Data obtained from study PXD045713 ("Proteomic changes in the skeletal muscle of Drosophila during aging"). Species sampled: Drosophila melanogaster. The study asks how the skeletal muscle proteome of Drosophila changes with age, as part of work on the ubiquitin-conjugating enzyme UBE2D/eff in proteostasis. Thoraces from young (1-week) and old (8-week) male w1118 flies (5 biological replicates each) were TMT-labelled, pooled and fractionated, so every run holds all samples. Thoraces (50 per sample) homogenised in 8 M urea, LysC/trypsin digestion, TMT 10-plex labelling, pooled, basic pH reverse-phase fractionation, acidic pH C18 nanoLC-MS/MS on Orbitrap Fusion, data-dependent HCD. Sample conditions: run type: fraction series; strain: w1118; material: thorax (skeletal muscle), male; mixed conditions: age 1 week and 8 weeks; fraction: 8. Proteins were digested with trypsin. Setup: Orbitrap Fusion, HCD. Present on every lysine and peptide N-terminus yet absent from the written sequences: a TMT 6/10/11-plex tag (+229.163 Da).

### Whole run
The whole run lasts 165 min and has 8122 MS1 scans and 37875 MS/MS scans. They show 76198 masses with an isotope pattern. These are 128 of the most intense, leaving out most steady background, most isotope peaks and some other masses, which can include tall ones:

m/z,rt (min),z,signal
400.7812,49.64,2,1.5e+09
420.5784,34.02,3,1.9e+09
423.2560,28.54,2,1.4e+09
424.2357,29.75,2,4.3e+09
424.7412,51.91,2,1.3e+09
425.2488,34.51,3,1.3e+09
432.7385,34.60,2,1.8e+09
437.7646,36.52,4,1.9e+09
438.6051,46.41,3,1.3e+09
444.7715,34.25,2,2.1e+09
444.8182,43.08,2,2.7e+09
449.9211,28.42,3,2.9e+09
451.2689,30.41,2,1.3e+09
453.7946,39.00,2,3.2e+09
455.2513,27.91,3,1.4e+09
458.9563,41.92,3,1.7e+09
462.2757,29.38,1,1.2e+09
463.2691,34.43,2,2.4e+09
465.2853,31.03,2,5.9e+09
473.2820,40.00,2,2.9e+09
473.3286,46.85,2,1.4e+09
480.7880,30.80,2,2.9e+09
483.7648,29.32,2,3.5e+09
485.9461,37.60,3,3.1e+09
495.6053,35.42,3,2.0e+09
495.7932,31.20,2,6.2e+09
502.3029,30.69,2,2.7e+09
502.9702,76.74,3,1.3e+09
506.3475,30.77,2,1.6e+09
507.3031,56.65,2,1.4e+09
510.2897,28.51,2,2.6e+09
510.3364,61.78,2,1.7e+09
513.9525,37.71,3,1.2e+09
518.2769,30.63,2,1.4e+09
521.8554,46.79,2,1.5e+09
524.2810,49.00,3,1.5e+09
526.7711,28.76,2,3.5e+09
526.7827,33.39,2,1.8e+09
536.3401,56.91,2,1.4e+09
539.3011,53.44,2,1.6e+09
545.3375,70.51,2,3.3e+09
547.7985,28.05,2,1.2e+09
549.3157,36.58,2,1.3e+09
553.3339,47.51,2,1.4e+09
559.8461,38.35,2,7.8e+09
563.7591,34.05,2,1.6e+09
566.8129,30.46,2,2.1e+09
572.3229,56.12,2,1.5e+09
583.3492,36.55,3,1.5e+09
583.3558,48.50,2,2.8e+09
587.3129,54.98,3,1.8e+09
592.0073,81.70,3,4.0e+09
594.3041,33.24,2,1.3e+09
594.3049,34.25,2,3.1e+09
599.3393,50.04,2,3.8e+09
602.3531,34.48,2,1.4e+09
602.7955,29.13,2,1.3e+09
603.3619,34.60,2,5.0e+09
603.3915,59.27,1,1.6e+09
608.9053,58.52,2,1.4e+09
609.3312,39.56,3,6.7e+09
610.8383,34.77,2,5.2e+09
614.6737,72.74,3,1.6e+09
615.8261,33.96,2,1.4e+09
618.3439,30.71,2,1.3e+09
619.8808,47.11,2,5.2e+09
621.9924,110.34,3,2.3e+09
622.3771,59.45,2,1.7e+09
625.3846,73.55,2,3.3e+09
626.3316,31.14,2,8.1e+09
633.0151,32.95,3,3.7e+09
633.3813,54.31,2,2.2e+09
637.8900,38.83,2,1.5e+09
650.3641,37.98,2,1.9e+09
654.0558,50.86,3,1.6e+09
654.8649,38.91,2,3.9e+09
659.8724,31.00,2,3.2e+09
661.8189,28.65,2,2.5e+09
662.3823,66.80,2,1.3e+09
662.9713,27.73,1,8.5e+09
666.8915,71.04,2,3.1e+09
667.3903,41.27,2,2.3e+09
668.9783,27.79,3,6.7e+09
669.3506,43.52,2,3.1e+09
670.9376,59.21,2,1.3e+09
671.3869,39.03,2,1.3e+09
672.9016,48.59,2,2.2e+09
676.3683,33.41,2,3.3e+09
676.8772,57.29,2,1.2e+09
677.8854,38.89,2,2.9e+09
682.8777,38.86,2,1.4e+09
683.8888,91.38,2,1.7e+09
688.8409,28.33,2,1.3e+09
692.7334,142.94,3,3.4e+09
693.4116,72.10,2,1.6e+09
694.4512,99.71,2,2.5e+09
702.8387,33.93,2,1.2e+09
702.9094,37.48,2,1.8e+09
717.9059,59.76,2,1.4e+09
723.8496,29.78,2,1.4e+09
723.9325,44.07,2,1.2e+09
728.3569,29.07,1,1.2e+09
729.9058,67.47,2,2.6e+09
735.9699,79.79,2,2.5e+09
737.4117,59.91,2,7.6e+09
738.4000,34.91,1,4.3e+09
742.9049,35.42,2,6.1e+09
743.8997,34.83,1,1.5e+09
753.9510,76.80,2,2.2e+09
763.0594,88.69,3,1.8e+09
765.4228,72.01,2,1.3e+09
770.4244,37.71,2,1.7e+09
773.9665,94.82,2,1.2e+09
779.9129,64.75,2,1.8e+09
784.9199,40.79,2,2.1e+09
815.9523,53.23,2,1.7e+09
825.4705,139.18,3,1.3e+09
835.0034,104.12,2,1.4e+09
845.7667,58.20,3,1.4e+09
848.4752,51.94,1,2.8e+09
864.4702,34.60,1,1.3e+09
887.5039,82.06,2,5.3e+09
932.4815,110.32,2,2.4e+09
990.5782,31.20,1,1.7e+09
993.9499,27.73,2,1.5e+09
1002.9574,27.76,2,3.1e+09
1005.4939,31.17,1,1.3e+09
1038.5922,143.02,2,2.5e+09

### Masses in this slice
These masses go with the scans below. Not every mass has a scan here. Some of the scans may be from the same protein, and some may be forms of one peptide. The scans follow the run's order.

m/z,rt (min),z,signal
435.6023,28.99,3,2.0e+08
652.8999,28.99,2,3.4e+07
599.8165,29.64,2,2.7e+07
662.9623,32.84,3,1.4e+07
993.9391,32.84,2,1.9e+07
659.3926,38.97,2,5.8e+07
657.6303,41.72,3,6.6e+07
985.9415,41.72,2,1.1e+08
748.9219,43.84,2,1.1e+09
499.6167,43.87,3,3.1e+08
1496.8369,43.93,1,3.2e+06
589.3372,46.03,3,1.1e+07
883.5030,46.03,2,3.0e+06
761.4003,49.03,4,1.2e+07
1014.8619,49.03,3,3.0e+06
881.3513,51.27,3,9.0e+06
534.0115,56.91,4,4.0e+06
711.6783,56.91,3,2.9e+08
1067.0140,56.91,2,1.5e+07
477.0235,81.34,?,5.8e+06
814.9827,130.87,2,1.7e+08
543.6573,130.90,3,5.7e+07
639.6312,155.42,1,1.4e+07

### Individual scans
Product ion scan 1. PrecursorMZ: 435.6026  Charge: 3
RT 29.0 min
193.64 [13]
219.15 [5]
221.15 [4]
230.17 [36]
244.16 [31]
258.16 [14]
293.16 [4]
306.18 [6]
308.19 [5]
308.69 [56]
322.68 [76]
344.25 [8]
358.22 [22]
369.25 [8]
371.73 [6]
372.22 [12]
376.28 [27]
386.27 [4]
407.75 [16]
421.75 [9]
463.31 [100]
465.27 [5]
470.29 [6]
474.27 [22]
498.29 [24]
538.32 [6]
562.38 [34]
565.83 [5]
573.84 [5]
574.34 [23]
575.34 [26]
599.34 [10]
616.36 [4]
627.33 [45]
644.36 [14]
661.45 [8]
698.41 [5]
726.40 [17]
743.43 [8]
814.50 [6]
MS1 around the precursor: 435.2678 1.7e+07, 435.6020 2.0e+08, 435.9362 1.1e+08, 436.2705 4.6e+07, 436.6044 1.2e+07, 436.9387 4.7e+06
Matched peaks:
y1 376.28
y2 463.31
y3 562.38
y4 661.45
y4^3 221.15
b1 386.27
b1^2 193.64
b2^2 258.16
b3 644.36
b3^2 322.68
b4 743.43
b4^2 372.22
b5^2 421.75
b6^2 465.27
b2-NH3 498.29
b3-NH3 627.33
b4-NH3 726.40
a3 616.36
tag ion 230.17
Sequence: REEVVSK
Estimated probability: 99%
Source protein: Protein Obscurin (Obsc, A8DYP0)

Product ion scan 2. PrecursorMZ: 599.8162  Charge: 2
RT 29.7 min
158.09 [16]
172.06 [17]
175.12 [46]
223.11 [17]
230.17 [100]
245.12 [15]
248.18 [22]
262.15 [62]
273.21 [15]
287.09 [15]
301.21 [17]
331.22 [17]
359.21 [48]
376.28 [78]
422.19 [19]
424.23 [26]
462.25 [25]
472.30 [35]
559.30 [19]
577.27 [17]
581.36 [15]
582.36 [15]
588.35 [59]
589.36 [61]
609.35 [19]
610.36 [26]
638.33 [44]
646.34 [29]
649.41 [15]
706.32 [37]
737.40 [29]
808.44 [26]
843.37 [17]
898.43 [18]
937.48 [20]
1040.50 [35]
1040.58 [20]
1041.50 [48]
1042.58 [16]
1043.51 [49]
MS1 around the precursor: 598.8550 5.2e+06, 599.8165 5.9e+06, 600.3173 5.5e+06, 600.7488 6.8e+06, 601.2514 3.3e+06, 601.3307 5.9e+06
Matched peaks:
y1 175.12
y2 262.15
y8 898.43
b1 301.21
b4 638.33
b5 737.40
b6 808.44
b7 937.48
y1-NH3 158.09
y2-NH3 245.12
y4-NH3^2 223.11
a1 273.21
tag ion 230.17
Sequence: ASYSVAESR
Estimated probability: 99%
Source protein: Protein Obscurin (Obsc, A8DYP0)

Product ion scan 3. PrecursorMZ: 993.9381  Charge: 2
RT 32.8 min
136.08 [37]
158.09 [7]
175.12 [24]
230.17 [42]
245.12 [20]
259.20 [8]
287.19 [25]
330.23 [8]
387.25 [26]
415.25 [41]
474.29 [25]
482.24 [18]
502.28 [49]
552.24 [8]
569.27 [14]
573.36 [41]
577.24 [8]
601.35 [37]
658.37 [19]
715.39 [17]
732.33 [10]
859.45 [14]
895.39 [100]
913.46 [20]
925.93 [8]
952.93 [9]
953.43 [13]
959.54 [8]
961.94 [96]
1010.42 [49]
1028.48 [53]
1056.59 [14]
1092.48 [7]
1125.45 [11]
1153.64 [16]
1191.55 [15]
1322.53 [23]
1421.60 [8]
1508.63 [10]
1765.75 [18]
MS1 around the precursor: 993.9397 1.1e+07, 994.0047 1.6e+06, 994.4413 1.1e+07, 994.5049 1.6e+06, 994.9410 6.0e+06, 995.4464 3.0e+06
Matched peaks:
y1 175.12
y4 482.24
y5 569.27
y6 732.33
y7 895.39
y8 1010.42
y9 1125.45
b1 287.19
b2 415.25
b3 502.28
b4 601.35
b5 658.37
b6 715.39
b9 1092.48
y1-NH3 158.09
y2-NH3 245.12
y5-NH3 552.24
y12-CH4SO 1322.53
y13-CH4SO 1421.60
y14-CH4SO 1508.63
b8-CH4SO 913.46
b9-CH4SO 1028.48
b10-CH4SO 1191.55
a1 259.20
a2 387.25
a3 474.29
a4 573.36
prec-CH4SO^2 961.94
immonium Y 136.08
tag ion 230.17
Sequence: GQSVGGM[Oxidation]DDYYSGYSR
Estimated probability: 99%
Source protein: Protein Obscurin (Obsc, A8DYP0)

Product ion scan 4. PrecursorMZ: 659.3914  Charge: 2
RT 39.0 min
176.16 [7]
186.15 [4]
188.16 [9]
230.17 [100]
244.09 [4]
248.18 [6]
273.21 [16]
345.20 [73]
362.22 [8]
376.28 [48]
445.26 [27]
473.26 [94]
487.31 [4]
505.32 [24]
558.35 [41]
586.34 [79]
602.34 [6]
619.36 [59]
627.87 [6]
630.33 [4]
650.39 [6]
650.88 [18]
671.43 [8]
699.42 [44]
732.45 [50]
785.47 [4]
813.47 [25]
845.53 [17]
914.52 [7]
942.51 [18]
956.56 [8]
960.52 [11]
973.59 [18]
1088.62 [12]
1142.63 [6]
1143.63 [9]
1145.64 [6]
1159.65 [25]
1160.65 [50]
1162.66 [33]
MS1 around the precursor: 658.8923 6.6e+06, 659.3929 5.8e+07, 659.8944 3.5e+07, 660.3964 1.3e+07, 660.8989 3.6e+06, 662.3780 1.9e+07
Matched peaks:
y1 376.28
y2 505.32
y3 619.36
y4 732.45
y5 845.53
y6 973.59
b1 345.20
b2 473.26
b3 586.34
b4 699.42
b5 813.47
b6 942.51
y2-H2O 487.31
y3-NH3 602.34
y6-NH3 956.56
a2 445.26
a3 558.35
a4 671.43
a5 785.47
a6 914.52
prec-H2O^2 650.39
prec-NH3^2 650.88
internal-NE 244.09
tag ion 230.17
Sequence: DQIINEK
Estimated probability: 99%
Source protein: Apolipoprotein lipid transfer particle (Apoltp, Q7KTG2)

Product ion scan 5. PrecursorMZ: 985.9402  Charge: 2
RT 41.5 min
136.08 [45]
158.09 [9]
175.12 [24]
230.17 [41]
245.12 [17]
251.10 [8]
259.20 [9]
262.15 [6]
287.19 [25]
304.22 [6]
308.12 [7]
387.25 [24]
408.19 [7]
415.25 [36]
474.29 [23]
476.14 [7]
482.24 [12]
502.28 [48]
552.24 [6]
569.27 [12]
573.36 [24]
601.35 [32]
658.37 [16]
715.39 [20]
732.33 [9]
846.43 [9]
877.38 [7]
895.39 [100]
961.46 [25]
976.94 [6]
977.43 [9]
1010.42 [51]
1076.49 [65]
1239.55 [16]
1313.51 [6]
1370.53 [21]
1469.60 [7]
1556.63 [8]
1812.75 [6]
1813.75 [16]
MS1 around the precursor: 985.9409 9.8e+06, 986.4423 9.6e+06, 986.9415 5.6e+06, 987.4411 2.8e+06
Relative to scan 3, the neutral mass is about 16.00 Da lighter. The peaks in common include scan 3's b5, b6, y1, y4, y5, y6, y7 and y8. Shifted by that mass: scan 3's b9 to 1076.49.
Matched peaks:
y1 175.12
y2 262.15
y4 482.24
y5 569.27
y6 732.33
y7 895.39
y8 1010.42
y11 1313.51
y12 1370.53
y13 1469.60
y14 1556.63
b1 287.19
b2 415.25
b3 502.28
b4 601.35
b5 658.37
b6 715.39
b7 846.43
b8 961.46
b9 1076.49
b10 1239.55
y1-NH3 158.09
y2-NH3 245.12
y3-NH3 408.19
y5-NH3 552.24
y7-H2O 877.38
a1 259.20
a2 387.25
a3 474.29
a4 573.36
prec-H2O^2 976.94
prec-NH3^2 977.43
internal-YS 251.10
internal-YSG 308.12
immonium Y 136.08
tag ion 230.17
Sequence: GQSVGGMDDYYSGYSR
Estimated probability: 99%
Source protein: Protein Obscurin (Obsc, A8DYP0)

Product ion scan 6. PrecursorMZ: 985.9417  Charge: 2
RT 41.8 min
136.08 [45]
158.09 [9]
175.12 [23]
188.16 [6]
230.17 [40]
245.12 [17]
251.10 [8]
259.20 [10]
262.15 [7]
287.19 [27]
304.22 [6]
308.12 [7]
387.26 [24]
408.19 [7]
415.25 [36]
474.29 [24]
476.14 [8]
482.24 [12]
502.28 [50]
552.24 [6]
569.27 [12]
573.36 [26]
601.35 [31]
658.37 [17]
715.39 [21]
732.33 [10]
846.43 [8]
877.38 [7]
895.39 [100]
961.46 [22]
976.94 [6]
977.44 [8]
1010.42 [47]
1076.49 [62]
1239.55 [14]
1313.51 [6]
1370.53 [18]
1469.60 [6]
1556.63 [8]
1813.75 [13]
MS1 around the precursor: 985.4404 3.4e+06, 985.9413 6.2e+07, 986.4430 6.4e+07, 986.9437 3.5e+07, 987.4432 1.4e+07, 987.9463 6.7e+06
Same precursor as scan 5 and at about the same time. Shared peaks include scan 5's y5, y6, y7, y8, y11, y12, y13 and y14.
Matched peaks:
y1 175.12
y2 262.15
y4 482.24
y5 569.27
y6 732.33
y7 895.39
y8 1010.42
y11 1313.51
y12 1370.53
y13 1469.60
y14 1556.63
b1 287.19
b2 415.25
b3 502.28
b4 601.35
b5 658.37
b6 715.39
b7 846.43
b8 961.46
b9 1076.49
b10 1239.55
y1-NH3 158.09
y2-NH3 245.12
y3-NH3 408.19
y5-NH3 552.24
y7-H2O 877.38
a1 259.20
a2 387.26
a3 474.29
a4 573.36
prec-H2O^2 976.94
prec-NH3^2 977.44
internal-YS 251.10
internal-YSG 308.12
immonium Y 136.08
tag ion 230.17
Sequence: GQSVGGMDDYYSGYSR
Estimated probability: 99%
Source protein: Protein Obscurin (Obsc, A8DYP0)

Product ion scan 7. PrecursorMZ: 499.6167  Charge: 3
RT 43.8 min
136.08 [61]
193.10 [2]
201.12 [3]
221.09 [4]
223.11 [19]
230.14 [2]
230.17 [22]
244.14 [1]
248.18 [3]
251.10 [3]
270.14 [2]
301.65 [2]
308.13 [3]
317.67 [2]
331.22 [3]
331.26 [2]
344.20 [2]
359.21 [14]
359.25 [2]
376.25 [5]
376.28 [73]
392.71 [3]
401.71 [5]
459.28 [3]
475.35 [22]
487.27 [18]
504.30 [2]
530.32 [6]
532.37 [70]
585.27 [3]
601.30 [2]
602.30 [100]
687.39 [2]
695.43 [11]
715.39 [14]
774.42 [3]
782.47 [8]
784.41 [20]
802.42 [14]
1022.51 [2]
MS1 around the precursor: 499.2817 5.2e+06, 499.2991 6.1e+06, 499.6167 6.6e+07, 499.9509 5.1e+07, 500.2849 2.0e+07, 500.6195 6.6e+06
Matched peaks:
y1 376.28
y2 475.35
y3 532.37
y4 695.43
y5 782.47
b1 359.21
b2 487.27
b3 602.30
b4 715.39
b5 802.42
b7 1022.51
y1-NH3 359.25
b3-NH3 585.27
b5-H2O 784.41
a1 331.22
a2 459.28
a4 687.39
a5 774.42
internal-YG-CO 193.10
internal-IS 201.12
internal-YG 221.09
internal-SY-CO 223.11
internal-SY 251.10
internal-SYG 308.13
immonium Y 136.08
tag ion 230.17
Sequence: EQDISYGVK
Estimated probability: 99%
Source protein: Protein Obscurin (Obsc, A8DYP0)

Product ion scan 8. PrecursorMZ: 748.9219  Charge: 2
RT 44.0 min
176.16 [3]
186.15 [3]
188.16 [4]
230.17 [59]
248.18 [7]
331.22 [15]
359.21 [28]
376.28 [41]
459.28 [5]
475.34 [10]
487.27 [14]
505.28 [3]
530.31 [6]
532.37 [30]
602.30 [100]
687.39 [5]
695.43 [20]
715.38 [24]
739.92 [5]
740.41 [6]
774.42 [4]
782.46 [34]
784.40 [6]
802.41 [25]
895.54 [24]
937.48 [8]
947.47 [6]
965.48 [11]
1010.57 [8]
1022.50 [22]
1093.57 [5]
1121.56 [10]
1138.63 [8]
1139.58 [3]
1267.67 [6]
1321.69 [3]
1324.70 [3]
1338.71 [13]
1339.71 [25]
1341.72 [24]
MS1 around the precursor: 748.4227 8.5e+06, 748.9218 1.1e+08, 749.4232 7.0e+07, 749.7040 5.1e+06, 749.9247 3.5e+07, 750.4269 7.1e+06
The same neutral mass as scan 7, at another charge and at about the same time. Recurring here: that scan's b4, b5, b7, y1, y2, y3, y4 and y5.
Matched peaks:
y1 376.28
y2 475.34
y3 532.37
y4 695.43
y5 782.46
y6 895.54
y7 1010.57
y8 1138.63
b1 359.21
b2 487.27
b3 602.30
b4 715.38
b5 802.41
b6 965.48
b7 1022.50
b8 1121.56
b5-H2O 784.40
b6-H2O 947.47
a1 331.22
a2 459.28
a4 687.39
a5 774.42
a6 937.48
a8 1093.57
prec-H2O^2 739.92
prec-NH3^2 740.41
tag ion 230.17
Sequence: EQDISYGVK
Estimated probability: 99%
Source protein: Protein Obscurin (Obsc, A8DYP0)

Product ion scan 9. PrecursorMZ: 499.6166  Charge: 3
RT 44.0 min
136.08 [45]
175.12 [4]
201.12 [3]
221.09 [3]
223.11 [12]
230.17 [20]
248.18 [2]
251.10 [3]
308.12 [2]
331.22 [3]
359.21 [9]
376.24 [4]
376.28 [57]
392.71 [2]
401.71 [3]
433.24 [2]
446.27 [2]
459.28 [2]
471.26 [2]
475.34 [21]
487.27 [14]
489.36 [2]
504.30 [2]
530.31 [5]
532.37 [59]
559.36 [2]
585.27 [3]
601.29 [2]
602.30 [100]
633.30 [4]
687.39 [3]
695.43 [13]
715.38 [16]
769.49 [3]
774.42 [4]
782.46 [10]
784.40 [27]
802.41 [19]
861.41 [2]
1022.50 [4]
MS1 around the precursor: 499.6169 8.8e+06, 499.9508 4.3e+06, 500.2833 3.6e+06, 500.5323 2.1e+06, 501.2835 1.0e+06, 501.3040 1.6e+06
Same precursor as scan 7 and at about the same time. The peaks in common include scan 7's b4, b5, b7, y1, y2, y3, y4 and y5.
Matched peaks:
y1 376.28
y2 475.34
y3 532.37
y4 695.43
y5 782.46
b1 359.21
b2 487.27
b3 602.30
b4 715.38
b5 802.41
b7 1022.50
b3-NH3 585.27
b5-H2O 784.40
a1 331.22
a2 459.28
a4 687.39
a5 774.42
internal-IS 201.12
internal-YG 221.09
internal-SY-CO 223.11
internal-SY 251.10
internal-SYG 308.12
immonium Y 136.08
tag ion 230.17
Sequence: EQDISYGVK
Estimated probability: 99%
Source protein: Protein Obscurin (Obsc, A8DYP0)

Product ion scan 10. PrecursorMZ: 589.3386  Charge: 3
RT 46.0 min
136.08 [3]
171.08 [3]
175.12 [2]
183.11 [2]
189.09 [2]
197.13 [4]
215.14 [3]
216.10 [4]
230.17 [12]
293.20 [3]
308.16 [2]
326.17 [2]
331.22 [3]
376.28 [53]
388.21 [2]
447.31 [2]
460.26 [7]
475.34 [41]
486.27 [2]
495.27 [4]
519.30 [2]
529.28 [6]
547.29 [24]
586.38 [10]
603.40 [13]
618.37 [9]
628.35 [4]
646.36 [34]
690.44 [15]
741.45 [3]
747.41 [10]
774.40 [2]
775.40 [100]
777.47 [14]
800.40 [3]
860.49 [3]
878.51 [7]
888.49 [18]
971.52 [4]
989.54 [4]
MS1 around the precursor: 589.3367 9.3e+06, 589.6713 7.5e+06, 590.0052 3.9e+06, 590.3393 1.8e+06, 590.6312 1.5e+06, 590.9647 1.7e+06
Matched peaks:
y1 376.28
y2 475.34
y3 603.40
y4 690.44
y5 777.47
y6 878.51
b1 331.22
b2 460.26
b3 547.29
b4 646.36
b5 775.40
b6 888.49
b7 989.54
y3-NH3 586.38
b3-H2O 529.28
b4-H2O 628.35
b7-H2O 971.52
a3 519.30
a4 618.37
a5 747.41
a6 860.49
internal-TS-H2O 171.08
internal-TS 189.09
internal-IT-H2O 197.13
internal-IT 215.14
internal-SQ 216.10
tag ion 230.17
Sequence: TESVEITSSQVK
Estimated probability: 99%
Source protein: Protein Obscurin (Obsc, A8DYP0)

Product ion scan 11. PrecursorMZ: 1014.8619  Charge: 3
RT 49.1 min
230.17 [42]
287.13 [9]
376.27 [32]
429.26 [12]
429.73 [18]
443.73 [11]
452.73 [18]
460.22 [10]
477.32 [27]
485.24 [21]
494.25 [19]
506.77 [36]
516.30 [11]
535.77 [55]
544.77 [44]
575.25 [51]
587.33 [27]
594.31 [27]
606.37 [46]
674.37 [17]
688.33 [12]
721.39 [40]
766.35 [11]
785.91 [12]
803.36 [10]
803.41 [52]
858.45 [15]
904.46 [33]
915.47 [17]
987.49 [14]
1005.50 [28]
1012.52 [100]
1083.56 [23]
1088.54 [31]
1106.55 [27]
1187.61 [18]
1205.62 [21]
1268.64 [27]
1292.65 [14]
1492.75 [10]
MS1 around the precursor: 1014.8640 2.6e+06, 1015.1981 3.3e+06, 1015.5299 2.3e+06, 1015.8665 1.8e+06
Matched peaks:
y1 376.27
y2 477.32
y3 606.37
y4 721.39
y5 858.45
y5^2 429.73
y6 915.47
y7 1012.52
y7^2 506.77
y8 1083.56
y10 1268.64
b2 429.26
b3 516.30
b4 587.33
b5 674.37
b6 803.41
b7 904.46
b8 1005.50
b9 1106.55
b10 1205.62
b11 1292.65
b8-H2O 987.49
b9-H2O 1088.54
b10-H2O 1187.61
internal-QSA 287.13
tag ion 230.17
Sequence: AQSASETTTVSAQLAVGQAPGHDETK
Estimated probability: 99%
Source protein: Protein Obscurin (Obsc, A8DYP0)

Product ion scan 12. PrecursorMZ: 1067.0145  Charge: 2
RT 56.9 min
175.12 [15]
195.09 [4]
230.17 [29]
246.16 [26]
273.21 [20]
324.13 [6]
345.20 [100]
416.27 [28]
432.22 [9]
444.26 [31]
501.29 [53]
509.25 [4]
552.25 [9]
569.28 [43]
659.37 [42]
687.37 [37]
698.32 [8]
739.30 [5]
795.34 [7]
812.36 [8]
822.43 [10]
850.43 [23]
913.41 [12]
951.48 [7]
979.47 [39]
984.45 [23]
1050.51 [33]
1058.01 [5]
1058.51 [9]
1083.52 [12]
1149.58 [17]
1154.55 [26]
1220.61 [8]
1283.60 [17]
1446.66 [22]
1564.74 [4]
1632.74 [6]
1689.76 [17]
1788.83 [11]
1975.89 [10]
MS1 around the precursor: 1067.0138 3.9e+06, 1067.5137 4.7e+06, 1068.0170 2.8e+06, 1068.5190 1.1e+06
Matched peaks:
y1 175.12
y2 246.16
y4 432.22
y5 569.28
y6 698.32
y7 812.36
y8 913.41
y9 984.45
y10 1083.52
y11 1154.55
y12 1283.60
y13 1446.66
y14 1632.74
y15 1689.76
y16 1788.83
b1 345.20
b2 444.26
b3 501.29
b4 687.37
b5 850.43
b6 979.47
b7 1050.51
b8 1149.58
b9 1220.61
b12 1564.74
y5-NH3 552.25
y7-NH3 795.34
a2 416.27
a4 659.37
a5 822.43
a6 951.48
prec-H2O^2 1058.01
prec-NH3^2 1058.51
internal-HG 195.09
internal-EHG 324.13
tag ion 230.17
Sequence: DVGWYEAVATNEHGEAR
Estimated probability: 99%
Source protein: Protein Obscurin (Obsc, A8DYP0)

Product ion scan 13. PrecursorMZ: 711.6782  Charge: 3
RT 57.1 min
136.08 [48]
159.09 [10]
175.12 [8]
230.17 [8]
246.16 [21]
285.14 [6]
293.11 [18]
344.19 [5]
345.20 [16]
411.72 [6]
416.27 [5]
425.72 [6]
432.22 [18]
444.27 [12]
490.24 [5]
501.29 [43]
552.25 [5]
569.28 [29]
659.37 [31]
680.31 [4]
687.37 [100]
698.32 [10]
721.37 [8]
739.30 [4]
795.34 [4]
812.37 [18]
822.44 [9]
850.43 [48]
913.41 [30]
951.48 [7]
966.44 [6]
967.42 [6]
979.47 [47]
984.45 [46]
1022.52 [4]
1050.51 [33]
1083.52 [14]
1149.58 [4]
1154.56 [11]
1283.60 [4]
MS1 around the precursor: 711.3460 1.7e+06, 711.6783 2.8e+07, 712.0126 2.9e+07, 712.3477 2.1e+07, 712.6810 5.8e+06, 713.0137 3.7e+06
Same neutral mass as scan 12, at another charge and at about the same time. The peaks in common include that scan's y5, y6, y7, y8, y9, y10, y11 and y12.
Matched peaks:
y1 175.12
y2 246.16
y4 432.22
y5 569.28
y5^2 285.14
y6 698.32
y7 812.37
y8 913.41
y9 984.45
y10 1083.52
y11 1154.56
y12 1283.60
b1 345.20
b2 444.27
b3 501.29
b4 687.37
b5 850.43
b6 979.47
b7 1050.51
b8 1149.58
y5-NH3 552.25
y6-H2O 680.31
y7-NH3 795.34
y9-H2O 966.44
y9-NH3 967.42
a2 416.27
a4 659.37
a5 822.44
a6 951.48
a7 1022.52
internal-YE 293.11
immonium Y 136.08
immonium W 159.09
tag ion 230.17
Sequence: DVGWYEAVATNEHGEAR
Estimated probability: 99%
Source protein: Protein Obscurin (Obsc, A8DYP0)

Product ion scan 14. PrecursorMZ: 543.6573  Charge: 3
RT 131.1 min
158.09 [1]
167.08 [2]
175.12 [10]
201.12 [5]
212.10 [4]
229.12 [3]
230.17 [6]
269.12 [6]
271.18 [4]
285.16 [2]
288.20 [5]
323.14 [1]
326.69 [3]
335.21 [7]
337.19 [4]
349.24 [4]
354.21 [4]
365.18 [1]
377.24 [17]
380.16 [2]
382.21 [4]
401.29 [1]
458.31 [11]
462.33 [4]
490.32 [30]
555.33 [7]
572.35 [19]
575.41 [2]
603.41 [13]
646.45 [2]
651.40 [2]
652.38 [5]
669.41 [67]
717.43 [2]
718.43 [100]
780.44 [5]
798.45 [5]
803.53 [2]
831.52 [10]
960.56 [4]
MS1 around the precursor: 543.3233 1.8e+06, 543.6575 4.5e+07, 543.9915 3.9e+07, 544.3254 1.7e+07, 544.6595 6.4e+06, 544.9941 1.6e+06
Matched peaks:
y1 175.12
y2 288.20
y3 401.29
y4 458.31
y5 572.35
y6 669.41
y6^2 335.21
y7 798.45
b1 377.24
b2 490.32
b3 603.41
b4 718.43
b5 831.52
b6 960.56
y1-NH3 158.09
y2-NH3 271.18
y5-NH3 555.33
y6-NH3 652.38
y6-NH3^2 326.69
y7-H2O 780.44
a1 349.24
a2 462.33
a3 575.41
a5 803.53
internal-ID-CO 201.12
internal-PN 212.10
internal-ID 229.12
internal-PNG 269.12
internal-NGL 285.16
internal-PNGL 382.21
tag ion 230.17
Sequence: FLIDIEPNGLLR
Estimated probability: 99%
Source protein: Protein Obscurin (Obsc, A8DYP0)

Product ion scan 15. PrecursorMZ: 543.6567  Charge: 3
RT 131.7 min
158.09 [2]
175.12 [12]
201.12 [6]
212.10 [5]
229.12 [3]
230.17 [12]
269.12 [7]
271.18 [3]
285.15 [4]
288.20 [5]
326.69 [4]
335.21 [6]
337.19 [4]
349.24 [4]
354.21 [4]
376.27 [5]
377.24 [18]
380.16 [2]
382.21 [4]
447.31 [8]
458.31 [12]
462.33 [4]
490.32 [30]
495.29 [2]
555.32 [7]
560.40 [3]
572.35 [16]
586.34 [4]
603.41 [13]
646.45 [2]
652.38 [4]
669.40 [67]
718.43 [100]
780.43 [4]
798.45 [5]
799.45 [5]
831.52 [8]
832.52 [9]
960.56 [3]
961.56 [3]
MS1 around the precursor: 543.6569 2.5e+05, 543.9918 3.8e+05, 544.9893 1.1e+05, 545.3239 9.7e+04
Same precursor as scan 14. Recurring here: scan 14's b6, y1, y2, y4, y5, y6, y6^2 and y7.
Matched peaks:
y1 175.12
y2 288.20
y4 458.31
y5 572.35
y6 669.40
y6^2 335.21
y7 798.45
b1 377.24
b2 490.32
b3 603.41
b4 718.43
b5 831.52
b6 960.56
y1-NH3 158.09
y2-NH3 271.18
y5-NH3 555.32
y6-NH3 652.38
y6-NH3^2 326.69
y7-H2O 780.43
a1 349.24
a2 462.33
internal-ID-CO 201.12
internal-PN 212.10
internal-ID 229.12
internal-PNG 269.12
internal-NGL 285.15
internal-PNGL 382.21
internal-PNGLL 495.29
tag ion 230.17
y7+i 799.45
b6+i 961.56
Sequence: FLIDIEPNGLLR
Estimated probability: 99%
Source protein: Protein Obscurin (Obsc, A8DYP0)

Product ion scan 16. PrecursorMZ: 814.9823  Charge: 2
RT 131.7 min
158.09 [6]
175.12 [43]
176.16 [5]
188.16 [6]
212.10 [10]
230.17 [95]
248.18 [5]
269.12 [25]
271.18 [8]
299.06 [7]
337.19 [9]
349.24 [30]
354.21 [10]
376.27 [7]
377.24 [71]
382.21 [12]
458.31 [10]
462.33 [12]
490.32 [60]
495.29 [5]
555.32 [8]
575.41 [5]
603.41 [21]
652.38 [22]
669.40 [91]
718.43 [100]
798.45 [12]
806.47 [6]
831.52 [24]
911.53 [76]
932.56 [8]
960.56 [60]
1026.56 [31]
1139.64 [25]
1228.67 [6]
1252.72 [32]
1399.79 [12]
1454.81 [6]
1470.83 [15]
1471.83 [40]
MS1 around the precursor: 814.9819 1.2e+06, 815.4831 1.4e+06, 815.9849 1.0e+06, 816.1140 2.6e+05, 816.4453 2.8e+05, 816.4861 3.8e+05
The same neutral mass as scan 14, at another charge. Shared peaks include scan 14's b3, b4, b5, b6, y1, y4, y6 and y7.
Matched peaks:
y1 175.12
y4 458.31
y6 669.40
y7 798.45
y8 911.53
y9 1026.56
y10 1139.64
y11 1252.72
b1 377.24
b2 490.32
b3 603.41
b4 718.43
b5 831.52
b6 960.56
b9 1228.67
y1-NH3 158.09
y2-NH3 271.18
y5-NH3 555.32
y6-NH3 652.38
a1 349.24
a2 462.33
a3 575.41
a6 932.56
prec-NH3^2 806.47
internal-PN 212.10
internal-PNG 269.12
internal-PNGL 382.21
internal-PNGLL 495.29
tag ion 230.17
Sequence: FLIDIEPNGLLR
Estimated probability: 99%
Source protein: Protein Obscurin (Obsc, A8DYP0)

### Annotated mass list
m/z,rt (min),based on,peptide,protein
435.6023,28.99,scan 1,REEVVSK,Obsc
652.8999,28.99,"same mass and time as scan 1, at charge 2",REEVVSK,Obsc
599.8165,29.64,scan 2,ASYSVAESR,Obsc
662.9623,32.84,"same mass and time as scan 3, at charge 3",GQSVGGM[Oxidation]DDYYSGYSR,Obsc
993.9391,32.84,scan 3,GQSVGGM[Oxidation]DDYYSGYSR,Obsc
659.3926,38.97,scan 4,DQIINEK,Apoltp
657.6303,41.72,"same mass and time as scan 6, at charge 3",GQSVGGMDDYYSGYSR,Obsc
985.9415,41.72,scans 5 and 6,GQSVGGMDDYYSGYSR,Obsc
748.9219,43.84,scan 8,EQDISYGVK,Obsc
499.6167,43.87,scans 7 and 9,EQDISYGVK,Obsc
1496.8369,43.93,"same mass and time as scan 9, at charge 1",EQDISYGVK,Obsc
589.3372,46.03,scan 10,TESVEITSSQVK,Obsc
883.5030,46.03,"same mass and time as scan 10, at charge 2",TESVEITSSQVK,Obsc
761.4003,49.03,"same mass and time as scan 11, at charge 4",AQSASETTTVSAQLAVGQAPGHDETK,Obsc
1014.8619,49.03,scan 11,AQSASETTTVSAQLAVGQAPGHDETK,Obsc
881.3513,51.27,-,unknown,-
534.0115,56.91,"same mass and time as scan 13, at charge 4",DVGWYEAVATNEHGEAR,Obsc
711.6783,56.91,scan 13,DVGWYEAVATNEHGEAR,Obsc
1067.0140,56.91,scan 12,DVGWYEAVATNEHGEAR,Obsc
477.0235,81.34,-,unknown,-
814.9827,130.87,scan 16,FLIDIEPNGLLR,Obsc
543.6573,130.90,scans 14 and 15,FLIDIEPNGLLR,Obsc
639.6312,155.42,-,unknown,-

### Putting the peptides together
- Scans 1, 2, 3, 5, 6, 7, 8, 9, 10, 11, 12, 13, 14, 15 and 16: 8 peptides of Protein Obscurin (Obsc, A8DYP0). These scans cover residues 477-488, 903-918, 988-996, 1093-1118, 2763-2774, 2978-2986, 3040-3056 and 3520-3526 of its 4218 residues.